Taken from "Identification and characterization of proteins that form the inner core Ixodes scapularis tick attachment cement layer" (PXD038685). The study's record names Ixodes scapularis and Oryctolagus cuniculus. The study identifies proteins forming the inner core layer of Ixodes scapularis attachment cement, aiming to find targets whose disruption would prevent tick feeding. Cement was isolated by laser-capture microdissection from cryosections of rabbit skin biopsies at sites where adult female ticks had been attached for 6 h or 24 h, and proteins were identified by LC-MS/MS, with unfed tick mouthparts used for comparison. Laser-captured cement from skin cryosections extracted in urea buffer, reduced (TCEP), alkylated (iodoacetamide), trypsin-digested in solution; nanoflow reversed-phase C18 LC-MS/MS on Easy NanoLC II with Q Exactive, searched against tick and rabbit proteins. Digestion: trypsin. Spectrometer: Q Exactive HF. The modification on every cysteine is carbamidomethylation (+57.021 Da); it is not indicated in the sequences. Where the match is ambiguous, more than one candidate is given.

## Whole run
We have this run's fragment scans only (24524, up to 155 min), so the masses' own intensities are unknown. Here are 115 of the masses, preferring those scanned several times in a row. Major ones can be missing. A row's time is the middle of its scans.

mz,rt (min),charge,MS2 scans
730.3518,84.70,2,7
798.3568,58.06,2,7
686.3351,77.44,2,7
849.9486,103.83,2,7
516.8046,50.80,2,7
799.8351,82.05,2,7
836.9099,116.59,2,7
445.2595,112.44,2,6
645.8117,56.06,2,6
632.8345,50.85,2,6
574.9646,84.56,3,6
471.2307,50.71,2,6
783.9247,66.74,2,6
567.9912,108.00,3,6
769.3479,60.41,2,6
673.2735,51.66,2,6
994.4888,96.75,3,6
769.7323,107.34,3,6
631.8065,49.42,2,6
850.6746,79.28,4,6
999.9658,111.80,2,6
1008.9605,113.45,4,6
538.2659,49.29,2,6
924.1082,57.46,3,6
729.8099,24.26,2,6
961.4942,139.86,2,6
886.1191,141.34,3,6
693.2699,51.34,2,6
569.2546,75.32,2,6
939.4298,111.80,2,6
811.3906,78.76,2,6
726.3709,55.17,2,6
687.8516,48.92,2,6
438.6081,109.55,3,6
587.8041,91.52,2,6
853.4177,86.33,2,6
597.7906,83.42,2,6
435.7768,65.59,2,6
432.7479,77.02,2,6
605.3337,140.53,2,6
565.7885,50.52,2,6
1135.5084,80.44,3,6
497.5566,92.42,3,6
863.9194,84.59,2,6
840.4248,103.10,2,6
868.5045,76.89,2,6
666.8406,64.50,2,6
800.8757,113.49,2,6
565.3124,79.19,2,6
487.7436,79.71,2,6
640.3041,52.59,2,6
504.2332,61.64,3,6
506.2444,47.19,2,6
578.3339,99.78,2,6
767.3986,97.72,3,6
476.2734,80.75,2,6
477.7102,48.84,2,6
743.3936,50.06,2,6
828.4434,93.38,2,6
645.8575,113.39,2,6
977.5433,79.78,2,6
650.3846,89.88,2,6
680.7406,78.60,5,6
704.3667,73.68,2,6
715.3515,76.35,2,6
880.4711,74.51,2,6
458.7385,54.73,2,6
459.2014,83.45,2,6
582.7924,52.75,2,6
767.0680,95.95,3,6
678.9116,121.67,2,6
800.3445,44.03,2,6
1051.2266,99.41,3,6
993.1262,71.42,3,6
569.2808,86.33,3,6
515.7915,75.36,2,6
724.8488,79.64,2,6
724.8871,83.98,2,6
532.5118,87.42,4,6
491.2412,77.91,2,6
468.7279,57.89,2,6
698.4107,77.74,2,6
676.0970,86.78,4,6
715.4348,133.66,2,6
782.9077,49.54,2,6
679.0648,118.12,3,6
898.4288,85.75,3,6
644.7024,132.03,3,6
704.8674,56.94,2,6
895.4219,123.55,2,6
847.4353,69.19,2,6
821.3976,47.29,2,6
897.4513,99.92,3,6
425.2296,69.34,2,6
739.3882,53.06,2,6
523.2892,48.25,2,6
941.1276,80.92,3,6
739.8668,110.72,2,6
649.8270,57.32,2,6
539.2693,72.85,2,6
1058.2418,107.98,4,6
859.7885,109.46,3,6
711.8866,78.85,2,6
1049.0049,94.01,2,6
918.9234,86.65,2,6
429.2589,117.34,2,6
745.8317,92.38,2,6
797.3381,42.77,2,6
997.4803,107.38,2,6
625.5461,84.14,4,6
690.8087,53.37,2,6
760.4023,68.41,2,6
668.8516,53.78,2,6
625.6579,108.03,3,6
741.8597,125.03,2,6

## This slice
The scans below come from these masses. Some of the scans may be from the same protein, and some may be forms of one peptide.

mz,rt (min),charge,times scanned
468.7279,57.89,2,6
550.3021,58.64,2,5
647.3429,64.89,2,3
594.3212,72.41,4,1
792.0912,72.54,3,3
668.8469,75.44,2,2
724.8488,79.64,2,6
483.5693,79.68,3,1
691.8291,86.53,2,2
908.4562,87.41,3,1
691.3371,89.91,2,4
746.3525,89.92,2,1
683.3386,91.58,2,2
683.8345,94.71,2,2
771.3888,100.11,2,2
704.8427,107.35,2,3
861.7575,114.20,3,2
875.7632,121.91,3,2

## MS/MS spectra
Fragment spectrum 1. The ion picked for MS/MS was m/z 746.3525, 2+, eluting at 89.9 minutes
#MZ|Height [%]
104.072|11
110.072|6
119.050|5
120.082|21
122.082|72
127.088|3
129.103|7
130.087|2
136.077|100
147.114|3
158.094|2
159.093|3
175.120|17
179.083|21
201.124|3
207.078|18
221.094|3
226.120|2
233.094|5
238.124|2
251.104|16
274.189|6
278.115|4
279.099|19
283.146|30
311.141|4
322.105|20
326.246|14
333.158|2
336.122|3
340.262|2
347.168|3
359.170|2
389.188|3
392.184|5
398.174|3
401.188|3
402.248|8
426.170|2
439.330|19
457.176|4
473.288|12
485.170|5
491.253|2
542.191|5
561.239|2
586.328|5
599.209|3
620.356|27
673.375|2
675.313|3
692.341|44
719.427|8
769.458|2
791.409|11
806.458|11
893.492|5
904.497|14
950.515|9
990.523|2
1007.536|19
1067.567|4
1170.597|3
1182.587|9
Annotation: {"immonium F": 120.08, "immonium Y": 136.08, "y1-NH3": 158.09, "y1": 175.12, "a1": 179.08, "b1": 207.08, "int YG": 221.09, "int DY-CO": 251.10, "y2": 274.19, "int YGG": 278.12, "int DY": 279.10, "b2": 322.11, "int DYG": 336.12, "y3": 402.25, "a3": 457.18, "y4": 473.29, "b3": 485.17, "b4": 542.19, "b5": 599.21, "y5": 620.36, "y6": 719.43, "y7": 806.46, "y8": 893.49, "y9": 950.52, "y10": 1007.54, "y11": 1170.60}
ID: [Carbamyl]-YDYGGSSVFAQVR
Confidence: 90%
Source protein: Putative vitellogenin-2 (A0A4D5RG15)

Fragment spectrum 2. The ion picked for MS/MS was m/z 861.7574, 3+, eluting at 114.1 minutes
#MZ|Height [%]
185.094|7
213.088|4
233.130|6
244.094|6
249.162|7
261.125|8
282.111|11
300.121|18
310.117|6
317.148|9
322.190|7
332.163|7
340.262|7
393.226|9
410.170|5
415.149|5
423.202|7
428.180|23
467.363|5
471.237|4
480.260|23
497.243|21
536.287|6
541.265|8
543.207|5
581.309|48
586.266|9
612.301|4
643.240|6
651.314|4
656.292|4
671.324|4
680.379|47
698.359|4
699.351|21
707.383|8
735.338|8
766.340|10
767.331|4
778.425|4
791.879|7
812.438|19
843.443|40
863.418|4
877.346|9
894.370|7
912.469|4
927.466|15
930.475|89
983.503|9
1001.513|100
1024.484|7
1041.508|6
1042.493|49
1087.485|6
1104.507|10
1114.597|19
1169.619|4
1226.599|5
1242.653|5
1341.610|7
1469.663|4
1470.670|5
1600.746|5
Annotation: {"int PS": 185.09, "int DP": 213.09, "int DQ": 244.09, "a2": 249.16, "int DPS-H2O": 282.11, "int DPS": 300.12, "int GHN[Deamidated]": 310.12, "y2": 322.19, "y3": 393.23, "int DDPS": 415.15, "int IGHN[Deamidated]": 423.20, "int PSDQ": 428.18, "b4": 471.24, "y4": 480.26, "int PSDQL": 541.27, "y5": 581.31, "b5": 586.27, "int PSDQLA": 612.30, "y6": 680.38, "b6": 699.35, "b13²⁺": 735.34, "b14²⁺": 791.88, "b7": 812.44, "y7": 843.44, "y8-H2O": 912.47, "b8": 927.47, "y8": 930.48, "y9-H2O": 983.50, "y9": 1001.51, "b9-H2O": 1024.48, "b9": 1042.49, "y10": 1114.60, "y11": 1242.65, "b12": 1341.61, "b13": 1469.66, "b13+i": 1470.67}
ID: YIGHN[Deamidated]IIDDPSDQLASYVTSAFR
Confidence: 98%
Source protein: Putative vitellogenin-2 (A0A4D5RG15)

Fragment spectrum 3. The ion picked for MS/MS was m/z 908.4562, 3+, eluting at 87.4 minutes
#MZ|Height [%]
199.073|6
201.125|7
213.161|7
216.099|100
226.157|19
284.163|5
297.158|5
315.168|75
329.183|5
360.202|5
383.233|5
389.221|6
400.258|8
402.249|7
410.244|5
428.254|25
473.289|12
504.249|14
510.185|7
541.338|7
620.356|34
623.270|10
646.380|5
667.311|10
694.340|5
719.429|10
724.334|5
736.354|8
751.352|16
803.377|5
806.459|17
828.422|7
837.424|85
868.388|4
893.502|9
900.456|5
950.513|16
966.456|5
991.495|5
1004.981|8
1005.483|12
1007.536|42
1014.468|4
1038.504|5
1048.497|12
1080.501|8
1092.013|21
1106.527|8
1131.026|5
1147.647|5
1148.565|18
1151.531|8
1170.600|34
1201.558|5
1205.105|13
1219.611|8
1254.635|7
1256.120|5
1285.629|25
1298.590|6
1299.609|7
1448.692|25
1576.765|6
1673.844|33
Relative to scan 1, this peptide measures about 1231.66 Da heavier. Recurring here: scan 1's y3, y4, y5, y6, y7, y9, y10 and y11.
Annotation: {"b2-NH3": 199.07, "int LS": 201.13, "int VI": 213.16, "b2": 216.10, "int PK": 226.16, "b3-H2O": 297.16, "b3": 315.17, "int PKY": 389.22, "a4": 400.26, "y3": 402.25, "b4-H2O": 410.24, "b4": 428.25, "y4": 473.29, "int YDPK": 504.25, "b5": 541.34, "y5": 620.36, "int PKYDY": 667.31, "y6": 719.43, "int PKYDYG": 724.33, "y7": 806.46, "y15-H2O²⁺": 828.42, "y15²⁺": 837.42, "y9": 950.51, "y18²⁺": 1004.98, "y18²⁺+i": 1005.48, "y10": 1007.54, "y19²⁺": 1048.50, "y20²⁺": 1092.01, "y21²⁺": 1148.57, "y11": 1170.60, "y22²⁺": 1205.11, "y23²⁺": 1254.64, "y12": 1285.63, "y13": 1448.69, "y15": 1673.84}
ID: SQVILSSGYDPKYDYGGSSVFAQVR
Confidence: 99%
Source protein: Putative vitellogenin-2 (A0A4D5RG15)

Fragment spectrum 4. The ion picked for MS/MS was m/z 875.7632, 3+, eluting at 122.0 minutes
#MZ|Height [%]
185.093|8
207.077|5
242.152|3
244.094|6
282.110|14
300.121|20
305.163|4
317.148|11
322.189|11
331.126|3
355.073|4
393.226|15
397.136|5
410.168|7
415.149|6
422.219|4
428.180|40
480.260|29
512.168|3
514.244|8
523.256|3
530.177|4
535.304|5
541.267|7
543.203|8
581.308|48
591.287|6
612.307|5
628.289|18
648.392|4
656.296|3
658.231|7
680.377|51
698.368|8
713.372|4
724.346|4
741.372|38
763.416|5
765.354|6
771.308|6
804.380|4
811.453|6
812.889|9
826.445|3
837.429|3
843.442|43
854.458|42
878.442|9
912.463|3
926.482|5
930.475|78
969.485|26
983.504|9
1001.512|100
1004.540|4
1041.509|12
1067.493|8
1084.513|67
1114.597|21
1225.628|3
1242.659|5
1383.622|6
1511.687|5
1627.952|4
Compared with scan 2, the neutral mass is about 42.02 Da heavier. Recurring here: that scan's y4, y5, y6, y7, y8, y9, y10 and y11. Shifted by that mass: that scan's b5 to 628.29, b6 to 741.37, b7 to 854.46, b8 to 969.49, b9 to 1084.51.
Annotation: {"int PS": 185.09, "b1": 207.08, "int QL": 242.15, "int DQ": 244.09, "int DPS-H2O": 282.11, "int DPS": 300.12, "y2-NH3": 305.16, "y2": 322.19, "int SDQ": 331.13, "y3": 393.23, "int DDPS": 415.15, "int IGHN": 422.22, "int PSDQ": 428.18, "y4": 480.26, "b4": 514.24, "int PSDQL": 541.27, "y5": 581.31, "b10²⁺": 591.29, "int PSDQLA": 612.31, "b5": 628.29, "y6": 680.38, "b6-NH3": 724.35, "b6": 741.37, "b14-NH3²⁺": 804.38, "b14²⁺": 812.89, "b7-NH3": 837.43, "y7": 843.44, "b7": 854.46, "y8-H2O": 912.46, "y8": 930.48, "b8": 969.49, "y9-H2O": 983.50, "y9": 1001.51, "b9-NH3": 1067.49, "b9": 1084.51, "y10": 1114.60, "y11-NH3": 1225.63, "y11": 1242.66, "b12": 1383.62, "b13": 1511.69}
ID: [Carbamyl]-YIGHNIIDDPSDQLASYVTSAFR
Confidence: 80%
Source protein: Putative vitellogenin-2 (A0A4D5RG15), if the peptide is right

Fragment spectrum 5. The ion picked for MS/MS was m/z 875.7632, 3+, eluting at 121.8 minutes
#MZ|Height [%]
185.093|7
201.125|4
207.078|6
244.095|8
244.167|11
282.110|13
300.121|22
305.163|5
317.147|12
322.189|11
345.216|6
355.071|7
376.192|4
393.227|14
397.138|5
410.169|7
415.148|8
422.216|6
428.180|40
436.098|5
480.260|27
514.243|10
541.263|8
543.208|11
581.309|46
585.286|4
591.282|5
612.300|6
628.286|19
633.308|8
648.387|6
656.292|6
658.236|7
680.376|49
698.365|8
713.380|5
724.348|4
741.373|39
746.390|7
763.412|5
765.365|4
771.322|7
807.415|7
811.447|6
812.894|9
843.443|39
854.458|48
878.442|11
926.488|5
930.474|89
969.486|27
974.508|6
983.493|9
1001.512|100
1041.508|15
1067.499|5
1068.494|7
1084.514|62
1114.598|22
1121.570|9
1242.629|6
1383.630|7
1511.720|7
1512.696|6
Against scan 2, the neutral mass is about 42.02 Da heavier. Shared peaks include that scan's y3, y4, y5, y6, y7, y8, y9 and y10. Moved by the same mass: that scan's b5 to 628.29, b6 to 741.37, b7 to 854.46, b8 to 969.49, b9 to 1084.51.
Annotation: {"int PS": 185.09, "int VT": 201.13, "b1": 207.08, "int DQ": 244.10, "int DPS-H2O": 282.11, "int DPS": 300.12, "y2-NH3": 305.16, "y2": 322.19, "y3": 393.23, "int DDPS": 415.15, "int IGHN": 422.22, "int PSDQ": 428.18, "y4": 480.26, "b4": 514.24, "int PSDQL": 541.26, "y5": 581.31, "b10²⁺": 591.28, "int PSDQLA": 612.30, "b5": 628.29, "y6": 680.38, "a6": 713.38, "b6-NH3": 724.35, "b6": 741.37, "b14²⁺": 812.89, "y7": 843.44, "b7": 854.46, "y8": 930.47, "b8": 969.49, "y9-H2O": 983.49, "y9": 1001.51, "b9": 1084.51, "y10": 1114.60, "b12": 1383.63}
ID: [Carbamyl]-YIGHNIIDDPSDQLASYVTSAFR
Confidence: 80%
Source protein: Putative vitellogenin-2 (A0A4D5RG15), if the peptide is right

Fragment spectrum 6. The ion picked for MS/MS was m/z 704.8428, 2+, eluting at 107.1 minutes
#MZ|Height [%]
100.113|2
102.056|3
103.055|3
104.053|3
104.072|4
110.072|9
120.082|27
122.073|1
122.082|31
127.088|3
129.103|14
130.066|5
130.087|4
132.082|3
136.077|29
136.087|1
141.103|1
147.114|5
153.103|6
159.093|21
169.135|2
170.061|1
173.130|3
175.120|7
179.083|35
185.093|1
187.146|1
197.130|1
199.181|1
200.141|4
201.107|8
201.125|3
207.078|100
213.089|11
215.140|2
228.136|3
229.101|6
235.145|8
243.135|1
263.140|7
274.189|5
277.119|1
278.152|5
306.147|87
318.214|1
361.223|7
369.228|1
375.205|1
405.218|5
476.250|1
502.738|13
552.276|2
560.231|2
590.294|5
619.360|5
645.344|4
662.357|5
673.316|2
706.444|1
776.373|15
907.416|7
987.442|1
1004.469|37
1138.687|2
Annotation: {"immonium M": 104.05, "immonium Y": 136.08, "immonium W": 159.09, "int VP-CO": 169.14, "y1": 175.12, "a1": 179.08, "int VP": 197.13, "int PM-CO": 201.11, "b1": 207.08, "int PM": 229.10, "a2": 278.15, "b2": 306.15, "y3": 361.22, "b3": 405.22, "y4": 476.25, "y8²⁺": 502.74, "y9²⁺": 552.28, "y5": 590.29, "y6": 776.37, "y7": 907.42, "y8-NH3": 987.44, "y8": 1004.47}
ID: [Carbamyl]-YVVPMWNDVSR
Confidence: 90%
Source protein: Putative vitellogenin-2 (A0A4D5RG15)

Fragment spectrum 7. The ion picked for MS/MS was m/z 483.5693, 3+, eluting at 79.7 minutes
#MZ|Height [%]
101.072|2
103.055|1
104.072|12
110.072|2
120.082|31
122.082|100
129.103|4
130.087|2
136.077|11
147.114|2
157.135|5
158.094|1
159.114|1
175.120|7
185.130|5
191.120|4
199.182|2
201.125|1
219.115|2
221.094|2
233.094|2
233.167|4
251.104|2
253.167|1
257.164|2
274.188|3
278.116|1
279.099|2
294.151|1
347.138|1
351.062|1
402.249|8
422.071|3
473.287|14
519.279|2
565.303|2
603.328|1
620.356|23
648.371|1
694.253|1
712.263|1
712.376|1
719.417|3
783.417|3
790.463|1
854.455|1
Compared with scan 1, this peptide measures about 43.00 Da lighter. Recurring here: that scan's y1, y2, y3, y4 and y5. Shifted by that mass: that scan's b2 to 279.10.
Annotation: {"immonium Q": 101.07, "immonium F": 120.08, "immonium Y": 136.08, "y1-NH3": 158.09, "y1": 175.12, "a2": 251.10, "y2-NH3": 257.16, "y2": 274.19, "int YGG": 278.12, "b2": 279.10, "y3": 402.25, "y4": 473.29, "y5-NH3": 603.33, "y5": 620.36, "b7-H2O": 712.26}
ID: YDYGGSSVFAQVR
Confidence: 99%
Source protein: Putative vitellogenin-2 (A0A4D5RG15)

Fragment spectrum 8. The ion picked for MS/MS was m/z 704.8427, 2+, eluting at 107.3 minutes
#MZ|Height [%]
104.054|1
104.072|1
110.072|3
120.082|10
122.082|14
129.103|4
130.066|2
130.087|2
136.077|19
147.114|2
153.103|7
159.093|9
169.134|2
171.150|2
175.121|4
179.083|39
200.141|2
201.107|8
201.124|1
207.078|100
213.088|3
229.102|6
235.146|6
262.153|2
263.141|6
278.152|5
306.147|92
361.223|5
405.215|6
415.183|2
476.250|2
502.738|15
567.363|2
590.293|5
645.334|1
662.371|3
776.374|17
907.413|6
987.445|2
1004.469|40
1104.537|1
Same precursor as scan 6 and at about the same time. Recurring here: that scan's y1, y3, y4, y5, y6, y7, y8 and y8²⁺.
Annotation: {"immonium M": 104.05, "immonium Y": 136.08, "immonium W": 159.09, "y1": 175.12, "a1": 179.08, "int PM-CO": 201.11, "b1": 207.08, "int PM": 229.10, "y2": 262.15, "a2": 278.15, "b2": 306.15, "y3": 361.22, "b3": 405.22, "int PMW": 415.18, "y4": 476.25, "y8²⁺": 502.74, "y5": 590.29, "y6": 776.37, "y7": 907.41, "y8-NH3": 987.45, "y8": 1004.47}
ID: [Carbamyl]-YVVPMWNDVSR
Confidence: 90%
Source protein: Putative vitellogenin-2 (A0A4D5RG15)

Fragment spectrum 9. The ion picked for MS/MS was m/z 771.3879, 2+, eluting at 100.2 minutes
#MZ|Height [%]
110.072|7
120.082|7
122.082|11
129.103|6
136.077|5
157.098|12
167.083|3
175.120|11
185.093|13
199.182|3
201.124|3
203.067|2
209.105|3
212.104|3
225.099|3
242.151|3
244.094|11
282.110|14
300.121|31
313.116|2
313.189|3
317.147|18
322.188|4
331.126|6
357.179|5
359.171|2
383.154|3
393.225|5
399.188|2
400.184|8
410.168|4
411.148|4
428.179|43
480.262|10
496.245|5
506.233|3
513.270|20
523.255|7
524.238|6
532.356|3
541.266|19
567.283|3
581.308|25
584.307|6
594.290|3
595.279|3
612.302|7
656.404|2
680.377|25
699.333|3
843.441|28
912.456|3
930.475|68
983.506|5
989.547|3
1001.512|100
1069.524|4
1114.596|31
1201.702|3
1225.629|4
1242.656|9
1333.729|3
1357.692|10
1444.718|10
Against scan 2, the neutral mass is about 1041.49 Da lighter. The peaks in common include that scan's y4, y5, y6, y7, y8, y9, y10 and y11. Moved by the same mass: scan 2's b12 to 300.12 (b3 here), b13 to 428.18 (b4 here).
Annotation: {"immonium F": 120.08, "immonium Y": 136.08, "a2": 157.10, "b2-H2O": 167.08, "y1": 175.12, "b2": 185.09, "int VT": 201.12, "int SD": 203.07, "int QL": 242.15, "int DQ": 244.09, "b3-H2O": 282.11, "b3": 300.12, "int SDQ-H2O": 313.12, "int QLA": 313.19, "y2": 322.19, "int SDQ": 331.13, "int DQL": 357.18, "y3": 393.23, "a4": 400.18, "b4-H2O": 410.17, "b4": 428.18, "y4": 480.26, "a5": 513.27, "b5-H2O": 523.26, "b5-NH3": 524.24, "b5": 541.27, "y5": 581.31, "a6": 584.31, "b6-H2O": 594.29, "b6-NH3": 595.28, "b6": 612.30, "y6": 680.38, "b7": 699.33, "y7": 843.44, "y8-H2O": 912.46, "y8": 930.48, "y9-H2O": 983.51, "y9": 1001.51, "y10": 1114.60, "y11-NH3": 1225.63, "y11": 1242.66, "y12": 1357.69, "y13": 1444.72}
ID: PSDQLASYVTSAFR
Confidence: 99%
Source protein: Putative vitellogenin-2 (A0A4D5RG15)

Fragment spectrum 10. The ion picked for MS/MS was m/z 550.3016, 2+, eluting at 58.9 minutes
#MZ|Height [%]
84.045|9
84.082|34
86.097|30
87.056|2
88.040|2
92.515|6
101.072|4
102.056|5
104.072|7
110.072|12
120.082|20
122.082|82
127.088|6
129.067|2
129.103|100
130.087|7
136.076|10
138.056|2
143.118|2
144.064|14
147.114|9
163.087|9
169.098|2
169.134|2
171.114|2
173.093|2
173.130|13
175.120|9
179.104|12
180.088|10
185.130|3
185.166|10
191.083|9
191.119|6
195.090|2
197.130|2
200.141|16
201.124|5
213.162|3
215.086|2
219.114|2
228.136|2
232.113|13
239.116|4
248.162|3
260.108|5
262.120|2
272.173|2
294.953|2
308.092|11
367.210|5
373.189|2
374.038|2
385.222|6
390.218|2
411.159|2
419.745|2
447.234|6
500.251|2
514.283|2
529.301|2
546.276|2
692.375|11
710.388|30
Annotation: {"immonium K-NH3": 84.08, "immonium L/I": 86.10, "immonium D": 88.04, "immonium H": 110.07, "immonium F": 120.08, "y1-H2O": 129.10, "y1-NH3": 130.09, "y1": 147.11, "a1": 163.09, "b1": 191.08, "y2": 248.16, "b2": 262.12, "y3-H2O": 367.21, "b3-NH3": 373.19, "y3": 385.22, "b3": 390.22, "y7²⁺": 419.75, "y4": 500.25, "y6-H2O": 692.38, "y6": 710.39}
ID: [Carbamyl]-FAKPLDHTK
Confidence: 85%
Source protein: Putative vitellogenin-2 (A0A4D5RG15)

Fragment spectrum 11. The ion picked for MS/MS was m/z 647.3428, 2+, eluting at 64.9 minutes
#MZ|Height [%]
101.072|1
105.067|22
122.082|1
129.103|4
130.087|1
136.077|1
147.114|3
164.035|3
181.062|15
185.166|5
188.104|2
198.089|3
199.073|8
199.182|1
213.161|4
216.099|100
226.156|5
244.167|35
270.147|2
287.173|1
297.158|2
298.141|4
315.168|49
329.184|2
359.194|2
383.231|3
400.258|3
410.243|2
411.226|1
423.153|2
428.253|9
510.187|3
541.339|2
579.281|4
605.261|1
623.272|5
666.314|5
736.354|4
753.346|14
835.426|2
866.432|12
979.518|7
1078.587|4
Compared with scan 3, this peptide measures about 1429.68 Da lighter. The peaks in common include scan 3's b2, b3, b4 and b5. Shifted by that mass: scan 3's y15 to 244.17 (y2 here).
Annotation: {"immonium Q": 101.07, "y1-H2O": 129.10, "y1-NH3": 130.09, "immonium Y": 136.08, "y1": 147.11, "int VI-CO": 185.17, "a2": 188.10, "b2-H2O": 198.09, "b2-NH3": 199.07, "int VI": 213.16, "b2": 216.10, "y2-H2O": 226.16, "y2": 244.17, "a3": 287.17, "b3-H2O": 297.16, "b3-NH3": 298.14, "b3": 315.17, "y3": 359.19, "a4": 400.26, "b4-H2O": 410.24, "b4-NH3": 411.23, "int SGYD": 423.15, "b4": 428.25, "b5": 541.34, "y5": 579.28, "y6": 666.31, "y7": 753.35, "y8": 866.43, "y9": 979.52, "y10": 1078.59}
ID: SQVILSSGYDPK
Confidence: 99%
Source protein: Putative vitellogenin-2 (A0A4D5RG15)

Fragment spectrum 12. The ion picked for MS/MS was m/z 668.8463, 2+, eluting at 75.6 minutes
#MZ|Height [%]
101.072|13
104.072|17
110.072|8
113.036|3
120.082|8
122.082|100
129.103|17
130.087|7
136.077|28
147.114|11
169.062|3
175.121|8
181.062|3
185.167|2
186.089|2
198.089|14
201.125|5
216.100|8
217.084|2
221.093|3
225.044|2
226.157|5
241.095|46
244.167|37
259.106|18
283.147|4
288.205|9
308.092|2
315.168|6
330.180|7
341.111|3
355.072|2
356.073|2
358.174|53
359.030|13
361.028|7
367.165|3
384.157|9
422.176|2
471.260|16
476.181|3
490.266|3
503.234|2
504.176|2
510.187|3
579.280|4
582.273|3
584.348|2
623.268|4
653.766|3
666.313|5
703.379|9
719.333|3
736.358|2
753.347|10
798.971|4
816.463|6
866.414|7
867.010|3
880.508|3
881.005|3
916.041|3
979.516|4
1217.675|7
Relative to scan 11, this peptide measures about 43.01 Da heavier. The peaks in common include scan 11's y1, y2, y5, y6, y7 and y9. Moved by the same mass: that scan's b2 to 259.11, b3 to 358.17, b4 to 471.26, b5 to 584.35.
Annotation: {"immonium Q": 101.07, "y1-H2O": 129.10, "y1-NH3": 130.09, "immonium Y": 136.08, "y1": 147.11, "int LS": 201.13, "int GY": 221.09, "y2-H2O": 226.16, "b2-H2O": 241.10, "y2": 244.17, "b2": 259.11, "a3": 330.18, "b3": 358.17, "b4": 471.26, "y9²⁺": 490.27, "y5": 579.28, "b5": 584.35, "y6": 666.31, "y7": 753.35, "y9": 979.52}
ID: [Carbamyl]-SQVILSSGYDPK
Confidence: 90%
Source protein: Putative vitellogenin-2 (A0A4D5RG15)

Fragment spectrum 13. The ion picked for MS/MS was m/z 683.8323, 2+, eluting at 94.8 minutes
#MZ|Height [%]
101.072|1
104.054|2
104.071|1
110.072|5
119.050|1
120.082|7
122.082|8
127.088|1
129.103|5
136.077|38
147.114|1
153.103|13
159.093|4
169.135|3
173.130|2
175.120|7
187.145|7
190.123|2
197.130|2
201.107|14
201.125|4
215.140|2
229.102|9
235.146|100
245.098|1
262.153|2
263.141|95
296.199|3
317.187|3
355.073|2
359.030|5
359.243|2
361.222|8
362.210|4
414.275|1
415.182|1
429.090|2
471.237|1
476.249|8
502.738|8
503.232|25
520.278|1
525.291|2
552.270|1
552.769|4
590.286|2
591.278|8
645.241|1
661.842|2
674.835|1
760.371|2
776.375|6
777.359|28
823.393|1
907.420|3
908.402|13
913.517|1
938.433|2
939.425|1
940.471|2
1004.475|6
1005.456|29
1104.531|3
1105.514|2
Against scan 8, this peptide measures about 42.02 Da lighter. Recurring here: that scan's y1, y2, y3 and y4.
Annotation: {"immonium M": 104.05, "immonium Y": 136.08, "immonium W": 159.09, "int VP-CO": 169.14, "y1": 175.12, "int VP": 197.13, "int PM-CO": 201.11, "int PM": 229.10, "a2": 235.15, "y2": 262.15, "b2": 263.14, "int VVP": 296.20, "y3": 361.22, "b3": 362.21, "int PMW": 415.18, "y4": 476.25, "y8²⁺": 503.23, "y9²⁺": 552.77, "y5": 591.28, "int PMWN[Deamidated]D": 645.24, "y6": 777.36, "y7": 908.40, "y8": 1005.46, "y9": 1104.53, "b9": 1105.51}
ID: YVVPMWN[Deamidated]DVSR
Confidence: 99%
Source protein: Putative vitellogenin-2 (A0A4D5RG15)

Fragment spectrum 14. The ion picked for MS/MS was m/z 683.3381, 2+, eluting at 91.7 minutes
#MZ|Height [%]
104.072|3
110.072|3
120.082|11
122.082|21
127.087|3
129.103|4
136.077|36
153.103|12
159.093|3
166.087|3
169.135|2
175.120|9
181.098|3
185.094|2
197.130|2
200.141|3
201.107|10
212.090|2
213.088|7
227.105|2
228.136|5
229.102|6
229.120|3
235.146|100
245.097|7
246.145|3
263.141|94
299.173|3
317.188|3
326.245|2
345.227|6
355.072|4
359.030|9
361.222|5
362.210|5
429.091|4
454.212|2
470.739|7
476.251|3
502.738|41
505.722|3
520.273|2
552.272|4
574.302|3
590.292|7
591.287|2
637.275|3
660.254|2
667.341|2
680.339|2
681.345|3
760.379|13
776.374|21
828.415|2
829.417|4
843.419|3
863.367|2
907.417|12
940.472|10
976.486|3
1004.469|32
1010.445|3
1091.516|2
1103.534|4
Compared with scan 13, this peptide measures about 0.99 Da lighter. The peaks in common include scan 13's b2, b3, y1, y3 and y4. Moved by the same mass, divided by the ion's charge: that scan's y5 to 590.29, y7 to 907.42, y8 to 1004.47, y8²⁺ to 502.74, y9 to 1103.53.
Annotation: {"immonium Y": 136.08, "immonium W": 159.09, "int VP-CO": 169.14, "y1": 175.12, "int VP": 197.13, "int PM-CO": 201.11, "int PM": 229.10, "a2": 235.15, "b2": 263.14, "y3": 361.22, "b3": 362.21, "y7²⁺": 454.21, "y4": 476.25, "y8²⁺": 502.74, "y9²⁺": 552.27, "y5": 590.29, "y7": 907.42, "y8": 1004.47, "y9": 1103.53}
ID: YVVPMWNDVSR
Confidence: 99%
Source protein: Putative vitellogenin-2 (A0A4D5RG15)

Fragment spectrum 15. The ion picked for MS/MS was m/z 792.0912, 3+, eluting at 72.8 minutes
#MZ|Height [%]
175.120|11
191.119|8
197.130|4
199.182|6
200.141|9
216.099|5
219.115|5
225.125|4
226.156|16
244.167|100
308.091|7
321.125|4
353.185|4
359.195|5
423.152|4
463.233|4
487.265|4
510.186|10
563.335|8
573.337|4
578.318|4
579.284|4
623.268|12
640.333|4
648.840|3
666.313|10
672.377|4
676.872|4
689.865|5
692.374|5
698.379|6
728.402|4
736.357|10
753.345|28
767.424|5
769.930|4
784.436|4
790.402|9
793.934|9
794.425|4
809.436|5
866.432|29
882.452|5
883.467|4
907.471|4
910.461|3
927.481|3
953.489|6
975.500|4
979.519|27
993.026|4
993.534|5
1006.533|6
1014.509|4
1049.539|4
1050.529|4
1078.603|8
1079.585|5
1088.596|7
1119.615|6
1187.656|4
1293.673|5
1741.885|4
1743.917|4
Annotation: {"a2": 191.12, "int AK": 200.14, "int SQ": 216.10, "b2": 219.12, "y2-H2O": 226.16, "y2": 244.17, "y3": 359.20, "int SGYD": 423.15, "int PLDH": 463.23, "y5": 579.28, "b11-NH3²⁺": 640.33, "b11²⁺": 648.84, "y6": 666.31, "b6": 672.38, "b12-NH3²⁺": 689.87, "b12²⁺": 698.38, "y7": 753.35, "b7": 809.44, "y8": 866.43, "y9": 979.52, "y12": 1293.67}
ID: FAKPLDHTK[Carbamyl]SQVILSSGYDPK
Confidence: 45%
Close rivals: FAK[Carbamyl]PLDHTKSQVILSSGYDPK, 25%; [Carbamyl]-FAKPLDHTKSQVILSSGYDPK, 10%
Source protein: Putative vitellogenin-2 (A0A4D5RG15), if the peptide is right

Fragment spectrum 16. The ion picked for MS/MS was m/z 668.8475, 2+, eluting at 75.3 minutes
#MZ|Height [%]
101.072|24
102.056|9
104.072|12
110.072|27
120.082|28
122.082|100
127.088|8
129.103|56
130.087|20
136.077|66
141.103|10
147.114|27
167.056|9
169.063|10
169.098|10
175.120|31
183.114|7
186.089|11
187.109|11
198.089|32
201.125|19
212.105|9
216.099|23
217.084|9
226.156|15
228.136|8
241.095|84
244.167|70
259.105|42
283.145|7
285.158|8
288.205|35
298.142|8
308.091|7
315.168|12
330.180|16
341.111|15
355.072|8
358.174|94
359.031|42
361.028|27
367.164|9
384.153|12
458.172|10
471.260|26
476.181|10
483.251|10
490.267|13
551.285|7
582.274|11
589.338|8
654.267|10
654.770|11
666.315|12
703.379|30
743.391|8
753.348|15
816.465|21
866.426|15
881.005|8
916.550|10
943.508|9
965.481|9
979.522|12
Same precursor as scan 12 and at about the same time. Shared peaks include scan 12's b3, b4, y1, y2, y6, y7, y9 and y9²⁺.
Annotation: {"immonium Q": 101.07, "y1-H2O": 129.10, "y1-NH3": 130.09, "immonium Y": 136.08, "y1": 147.11, "y2-H2O": 226.16, "b2-H2O": 241.10, "y2": 244.17, "b2": 259.11, "a3": 330.18, "b3": 358.17, "b4": 471.26, "y9²⁺": 490.27, "y6": 666.32, "y7": 753.35, "y8": 866.43, "y9": 979.52}
ID: [Carbamyl]-SQVILSSGYDPK
Confidence: 90%
Source protein: Putative vitellogenin-2 (A0A4D5RG15)

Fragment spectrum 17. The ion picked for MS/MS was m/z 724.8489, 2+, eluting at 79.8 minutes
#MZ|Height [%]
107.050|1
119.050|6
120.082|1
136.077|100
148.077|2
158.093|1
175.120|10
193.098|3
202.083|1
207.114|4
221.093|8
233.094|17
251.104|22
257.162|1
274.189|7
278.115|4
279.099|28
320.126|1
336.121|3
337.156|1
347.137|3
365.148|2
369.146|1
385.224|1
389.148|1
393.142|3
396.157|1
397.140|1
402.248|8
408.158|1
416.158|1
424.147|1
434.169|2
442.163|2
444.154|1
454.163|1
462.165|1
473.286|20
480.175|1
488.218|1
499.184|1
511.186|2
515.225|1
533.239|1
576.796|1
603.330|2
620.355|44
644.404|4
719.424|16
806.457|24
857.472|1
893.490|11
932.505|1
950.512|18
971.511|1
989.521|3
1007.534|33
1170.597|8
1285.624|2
Same neutral mass as scan 7, at another charge and at about the same time. Shared peaks include that scan's b2, y1, y2, y3, y4 and y5.
Annotation: {"immonium F": 120.08, "immonium Y": 136.08, "y1-NH3": 158.09, "y1": 175.12, "int YG-CO": 193.10, "int GGS": 202.08, "int YG": 221.09, "a2": 251.10, "y2-NH3": 257.16, "y2": 274.19, "int YGG": 278.12, "b2": 279.10, "int DYG": 336.12, "int YGGS": 365.15, "y3-NH3": 385.22, "int DYGG": 393.14, "y3": 402.25, "b3": 442.16, "y4": 473.29, "b4": 499.18, "y11-H2O²⁺": 576.80, "y5-NH3": 603.33, "y5": 620.36, "y6": 719.42, "y7": 806.46, "y8": 893.49, "y9-H2O": 932.51, "y9": 950.51, "y10-H2O": 989.52, "y10": 1007.53, "y11": 1170.60, "y12": 1285.62}
ID: YDYGGSSVFAQVR
Confidence: 99%
Source protein: Putative vitellogenin-2 (A0A4D5RG15)

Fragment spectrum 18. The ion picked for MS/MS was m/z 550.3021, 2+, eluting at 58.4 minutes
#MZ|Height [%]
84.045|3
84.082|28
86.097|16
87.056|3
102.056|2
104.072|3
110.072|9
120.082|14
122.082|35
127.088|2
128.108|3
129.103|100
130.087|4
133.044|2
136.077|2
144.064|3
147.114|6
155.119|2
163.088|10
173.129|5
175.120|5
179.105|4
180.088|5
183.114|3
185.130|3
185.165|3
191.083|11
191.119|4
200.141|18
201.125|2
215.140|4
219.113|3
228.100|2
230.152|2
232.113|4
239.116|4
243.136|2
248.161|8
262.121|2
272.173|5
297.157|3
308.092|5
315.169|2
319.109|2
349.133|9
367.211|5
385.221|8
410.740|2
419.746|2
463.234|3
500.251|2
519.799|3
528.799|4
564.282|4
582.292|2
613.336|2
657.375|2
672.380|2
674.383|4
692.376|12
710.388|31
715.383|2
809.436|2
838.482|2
Same precursor as scan 10. The peaks in common include scan 10's b1, b2, y1, y2, y3, y4, y6 and y7²⁺.
Annotation: {"immonium K-NH3": 84.08, "immonium L/I": 86.10, "immonium H": 110.07, "immonium F": 120.08, "y1-H2O": 129.10, "y1-NH3": 130.09, "y1": 147.11, "a1": 163.09, "b1": 191.08, "y2-H2O": 230.15, "y2": 248.16, "b2": 262.12, "y3-H2O": 367.21, "y3": 385.22, "y7-H2O²⁺": 410.74, "y7²⁺": 419.75, "int PLDH": 463.23, "y4": 500.25, "int PLDHT": 564.28, "y5": 613.34, "y6-H2O": 692.38, "y6": 710.39, "b6": 715.38, "y7": 838.48}
ID: [Carbamyl]-FAKPLDHTK
Confidence: 90%
Source protein: Putative vitellogenin-2 (A0A4D5RG15)

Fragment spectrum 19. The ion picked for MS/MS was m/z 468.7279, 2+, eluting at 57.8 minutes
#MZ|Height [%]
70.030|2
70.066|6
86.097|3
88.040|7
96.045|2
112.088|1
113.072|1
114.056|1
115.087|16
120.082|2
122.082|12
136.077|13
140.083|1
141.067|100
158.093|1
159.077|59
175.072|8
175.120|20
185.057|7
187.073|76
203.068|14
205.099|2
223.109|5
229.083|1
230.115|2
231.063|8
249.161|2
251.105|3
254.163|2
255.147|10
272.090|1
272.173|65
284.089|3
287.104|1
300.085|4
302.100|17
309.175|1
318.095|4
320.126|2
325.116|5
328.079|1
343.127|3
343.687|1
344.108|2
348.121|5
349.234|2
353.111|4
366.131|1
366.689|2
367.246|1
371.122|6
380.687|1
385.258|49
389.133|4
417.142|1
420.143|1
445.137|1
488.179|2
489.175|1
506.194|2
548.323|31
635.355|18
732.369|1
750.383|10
Annotation: {"immonium P": 70.07, "immonium L/I": 86.10, "immonium D": 88.04, "immonium R-NH3": 112.09, "immonium Y": 136.08, "y1-NH3": 158.09, "a2": 159.08, "int DS-CO": 175.07, "y1": 175.12, "int DS-H2O": 185.06, "b2": 187.07, "int DS": 203.07, "int SY-CO": 223.11, "int DD": 231.06, "int SY": 251.11, "y2-H2O": 254.16, "y2-NH3": 255.15, "y2": 272.17, "b3-H2O": 284.09, "int DDS-H2O": 300.09, "b3": 302.10, "y5-H2O²⁺": 309.18, "int DDS": 318.10, "int DSY-H2O": 348.12, "int DSY": 366.13, "y6-H2O²⁺": 366.69, "y3-H2O": 367.25, "b4-H2O": 371.12, "y3": 385.26, "b4": 389.13, "y4": 548.32, "y5": 635.36, "y6-H2O": 732.37, "y6": 750.38}
ID: ADDSYLPR
Confidence: 99%
Source protein: Putative vitellogenin-2 (A0A4D5RG15)

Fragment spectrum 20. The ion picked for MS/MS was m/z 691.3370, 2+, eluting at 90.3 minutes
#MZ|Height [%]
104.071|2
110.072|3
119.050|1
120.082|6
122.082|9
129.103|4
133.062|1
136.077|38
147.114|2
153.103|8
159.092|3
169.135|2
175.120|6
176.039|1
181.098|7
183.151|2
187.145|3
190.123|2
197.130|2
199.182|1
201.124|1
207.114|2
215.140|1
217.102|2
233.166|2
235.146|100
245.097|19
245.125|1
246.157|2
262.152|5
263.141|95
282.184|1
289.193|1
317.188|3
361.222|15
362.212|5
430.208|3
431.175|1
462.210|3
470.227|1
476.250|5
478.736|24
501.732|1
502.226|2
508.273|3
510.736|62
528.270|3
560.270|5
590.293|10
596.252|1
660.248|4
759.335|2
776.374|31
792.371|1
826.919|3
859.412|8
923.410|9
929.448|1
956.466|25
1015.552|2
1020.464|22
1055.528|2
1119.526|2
Compared with scan 14, this peptide measures about 16.00 Da heavier. Shared peaks include scan 14's b2, b3, y1, y3, y4 and y5. Shifted by that mass, divided by the ion's charge: scan 14's y7 to 923.41, y7²⁺ to 462.21, y8 to 1020.46, y8²⁺ to 510.74, y9 to 1119.53.
Annotation: {"immonium Y": 136.08, "immonium W": 159.09, "int VP-CO": 169.14, "y1": 175.12, "int VP": 197.13, "int PM[Oxidation]-CO": 217.10, "a2": 235.15, "int PM[Oxidation]": 245.10, "y2-NH3": 245.13, "y2": 262.15, "b2": 263.14, "y3": 361.22, "b3": 362.21, "y7-CH4SO²⁺": 430.21, "int PM[Oxidation]W": 431.18, "y7²⁺": 462.21, "y4": 476.25, "y8-CH4SO²⁺": 478.74, "y8-H2O²⁺": 501.73, "y8-NH3²⁺": 502.23, "y8²⁺": 510.74, "y9-CH4SO²⁺": 528.27, "y9²⁺": 560.27, "y5": 590.29, "int PM[Oxidation]WND": 660.25, "y6": 776.37, "y7-CH4SO": 859.41, "y7": 923.41, "y8-CH4SO": 956.47, "y8": 1020.46, "y9-CH4SO": 1055.53, "y9": 1119.53}
ID: YVVPM[Oxidation]WNDVSR
Confidence: 99%
Source protein: Putative vitellogenin-2 (A0A4D5RG15)

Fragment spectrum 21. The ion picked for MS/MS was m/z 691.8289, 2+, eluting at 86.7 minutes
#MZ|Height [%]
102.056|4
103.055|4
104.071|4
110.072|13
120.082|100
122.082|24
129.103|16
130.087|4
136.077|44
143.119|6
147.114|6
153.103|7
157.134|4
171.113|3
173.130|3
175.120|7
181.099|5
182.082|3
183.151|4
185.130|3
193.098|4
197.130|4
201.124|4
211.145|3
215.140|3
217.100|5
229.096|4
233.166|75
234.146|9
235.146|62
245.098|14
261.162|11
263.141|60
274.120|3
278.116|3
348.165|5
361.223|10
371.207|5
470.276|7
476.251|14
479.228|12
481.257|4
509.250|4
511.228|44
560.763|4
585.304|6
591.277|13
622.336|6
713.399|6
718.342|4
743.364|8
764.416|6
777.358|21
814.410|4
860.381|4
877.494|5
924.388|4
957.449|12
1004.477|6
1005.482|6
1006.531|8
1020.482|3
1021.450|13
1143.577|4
Against scan 20, the neutral mass is about 0.98 Da heavier. The peaks in common include scan 20's b2, y1, y3 and y4. Shifted by that mass, divided by the ion's charge: that scan's y5 to 591.28, y6 to 777.36, y7 to 924.39, y8 to 1021.45, y8²⁺ to 511.23.
Annotation: {"immonium Y": 136.08, "y1": 175.12, "a2": 235.15, "b2": 263.14, "y3": 361.22, "y4": 476.25, "y8-CH4SO²⁺": 479.23, "y8²⁺": 511.23, "y9²⁺": 560.76, "y5": 591.28, "y6": 777.36, "y7": 924.39, "y8-CH4SO": 957.45, "y8": 1021.45}
ID: YVVPM[Oxidation]WN[Deamidated]DVSR
Confidence: 99%
Source protein: Putative vitellogenin-2 (A0A4D5RG15)

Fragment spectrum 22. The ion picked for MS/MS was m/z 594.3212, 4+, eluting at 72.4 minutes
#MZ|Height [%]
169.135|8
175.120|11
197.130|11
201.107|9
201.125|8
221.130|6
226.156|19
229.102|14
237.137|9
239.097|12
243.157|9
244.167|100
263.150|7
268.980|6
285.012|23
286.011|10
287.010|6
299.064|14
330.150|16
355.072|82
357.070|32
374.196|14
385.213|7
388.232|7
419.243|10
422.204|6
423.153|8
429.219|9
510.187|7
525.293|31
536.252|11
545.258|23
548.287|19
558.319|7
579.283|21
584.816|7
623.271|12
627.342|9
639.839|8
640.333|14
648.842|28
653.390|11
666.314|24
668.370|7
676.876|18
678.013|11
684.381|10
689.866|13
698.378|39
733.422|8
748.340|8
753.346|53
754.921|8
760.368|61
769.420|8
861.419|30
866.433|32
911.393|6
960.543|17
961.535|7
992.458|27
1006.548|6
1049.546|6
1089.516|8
Annotation: {"y2-H2O": 226.16, "y2": 244.17, "int SGYD": 423.15, "y5": 579.28, "b10²⁺": 584.82, "b11-H2O²⁺": 639.84, "b11-NH3²⁺": 640.33, "b11²⁺": 648.84, "y6": 666.31, "b12-NH3²⁺": 689.87, "b12²⁺": 698.38, "y7": 753.35, "b13²⁺": 754.92, "y8": 866.43}
ID: FAK[Carbamyl]PLDHTKSQVILSSGYDPK
Confidence: 20%
Close rivals: FAKPLDHTK[Carbamyl]SQVILSSGYDPK, 10%; [Carbamyl]-FAKPLDHTKSQVILSSGYDPK, 10%
Source protein: Putative vitellogenin-2 (A0A4D5RG15), if the peptide is right

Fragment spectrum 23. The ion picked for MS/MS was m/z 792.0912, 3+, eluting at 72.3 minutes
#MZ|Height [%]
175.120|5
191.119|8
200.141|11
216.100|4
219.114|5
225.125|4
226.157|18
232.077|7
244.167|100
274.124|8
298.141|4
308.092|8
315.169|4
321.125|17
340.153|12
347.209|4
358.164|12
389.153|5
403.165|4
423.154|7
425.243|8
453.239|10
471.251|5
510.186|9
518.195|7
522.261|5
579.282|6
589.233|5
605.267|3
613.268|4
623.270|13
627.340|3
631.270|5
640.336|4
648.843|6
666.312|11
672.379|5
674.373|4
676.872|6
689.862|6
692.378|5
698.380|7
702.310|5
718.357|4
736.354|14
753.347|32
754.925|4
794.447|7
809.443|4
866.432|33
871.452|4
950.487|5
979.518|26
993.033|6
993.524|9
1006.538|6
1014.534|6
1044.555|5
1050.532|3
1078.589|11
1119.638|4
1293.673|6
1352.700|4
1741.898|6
Against scan 16, this peptide measures about 1037.57 Da heavier. Recurring here: that scan's y2, y6, y7, y8 and y9.
Annotation: {"a2": 191.12, "int AK": 200.14, "int SQ": 216.10, "b2": 219.11, "y2-H2O": 226.16, "y2": 244.17, "int SQV": 315.17, "b3": 347.21, "int SGYD": 423.15, "y4": 522.26, "y5": 579.28, "b11-NH3²⁺": 640.34, "b11²⁺": 648.84, "y6": 666.31, "b6": 672.38, "b12-NH3²⁺": 689.86, "b12²⁺": 698.38, "y7": 753.35, "b13²⁺": 754.93, "b7": 809.44, "y8": 866.43, "y9": 979.52, "y18²⁺": 1014.53, "y10": 1078.59, "y12": 1293.67}
ID: FAKPLDHTK[Carbamyl]SQVILSSGYDPK
Confidence: 85%
Source protein: Putative vitellogenin-2 (A0A4D5RG15)

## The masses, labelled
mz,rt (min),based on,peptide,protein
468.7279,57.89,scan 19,ADDSYLPR,Putative vitellogenin-2 (A0A4D5RG15)
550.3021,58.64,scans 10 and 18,[Carbamyl]-FAKPLDHTK,Putative vitellogenin-2 (A0A4D5RG15)
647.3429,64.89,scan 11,SQVILSSGYDPK,Putative vitellogenin-2 (A0A4D5RG15)
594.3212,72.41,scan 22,FAK[Carbamyl]PLDHTKSQVILSSGYDPK (only a guess),"Putative vitellogenin-2 (A0A4D5RG15), if the peptide is right"
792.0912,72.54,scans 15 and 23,FAKPLDHTK[Carbamyl]SQVILSSGYDPK,Putative vitellogenin-2 (A0A4D5RG15)
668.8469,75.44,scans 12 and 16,[Carbamyl]-SQVILSSGYDPK,Putative vitellogenin-2 (A0A4D5RG15)
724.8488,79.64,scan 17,YDYGGSSVFAQVR,Putative vitellogenin-2 (A0A4D5RG15)
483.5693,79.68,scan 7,YDYGGSSVFAQVR,Putative vitellogenin-2 (A0A4D5RG15)
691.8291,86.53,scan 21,YVVPM[Oxidation]WN[Deamidated]DVSR,Putative vitellogenin-2 (A0A4D5RG15)
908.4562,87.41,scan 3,SQVILSSGYDPKYDYGGSSVFAQVR,Putative vitellogenin-2 (A0A4D5RG15)
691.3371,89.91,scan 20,YVVPM[Oxidation]WNDVSR,Putative vitellogenin-2 (A0A4D5RG15)
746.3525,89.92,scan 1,[Carbamyl]-YDYGGSSVFAQVR,Putative vitellogenin-2 (A0A4D5RG15)
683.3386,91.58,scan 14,YVVPMWNDVSR,Putative vitellogenin-2 (A0A4D5RG15)
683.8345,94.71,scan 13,YVVPMWN[Deamidated]DVSR,Putative vitellogenin-2 (A0A4D5RG15)
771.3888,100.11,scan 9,PSDQLASYVTSAFR,Putative vitellogenin-2 (A0A4D5RG15)
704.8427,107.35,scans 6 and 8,[Carbamyl]-YVVPMWNDVSR,Putative vitellogenin-2 (A0A4D5RG15)
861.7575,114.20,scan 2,YIGHN[Deamidated]IIDDPSDQLASYVTSAFR,Putative vitellogenin-2 (A0A4D5RG15)
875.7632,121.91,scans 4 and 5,[Carbamyl]-YIGHNIIDDPSDQLASYVTSAFR (uncertain),"Putative vitellogenin-2 (A0A4D5RG15), if the peptide is right"

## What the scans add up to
- Scans 1, 2, 3, 6, 7, 8, 9, 10, 11, 12, 13, 14, 16, 17, 18, 19, 20, 21 and 23: 9 peptides of Putative vitellogenin-2 (A0A4D5RG15). These scans cover residues 597-619 and 638-690 of its 1537 residues. Scans 4, 5, 15 and 22 may belong here too.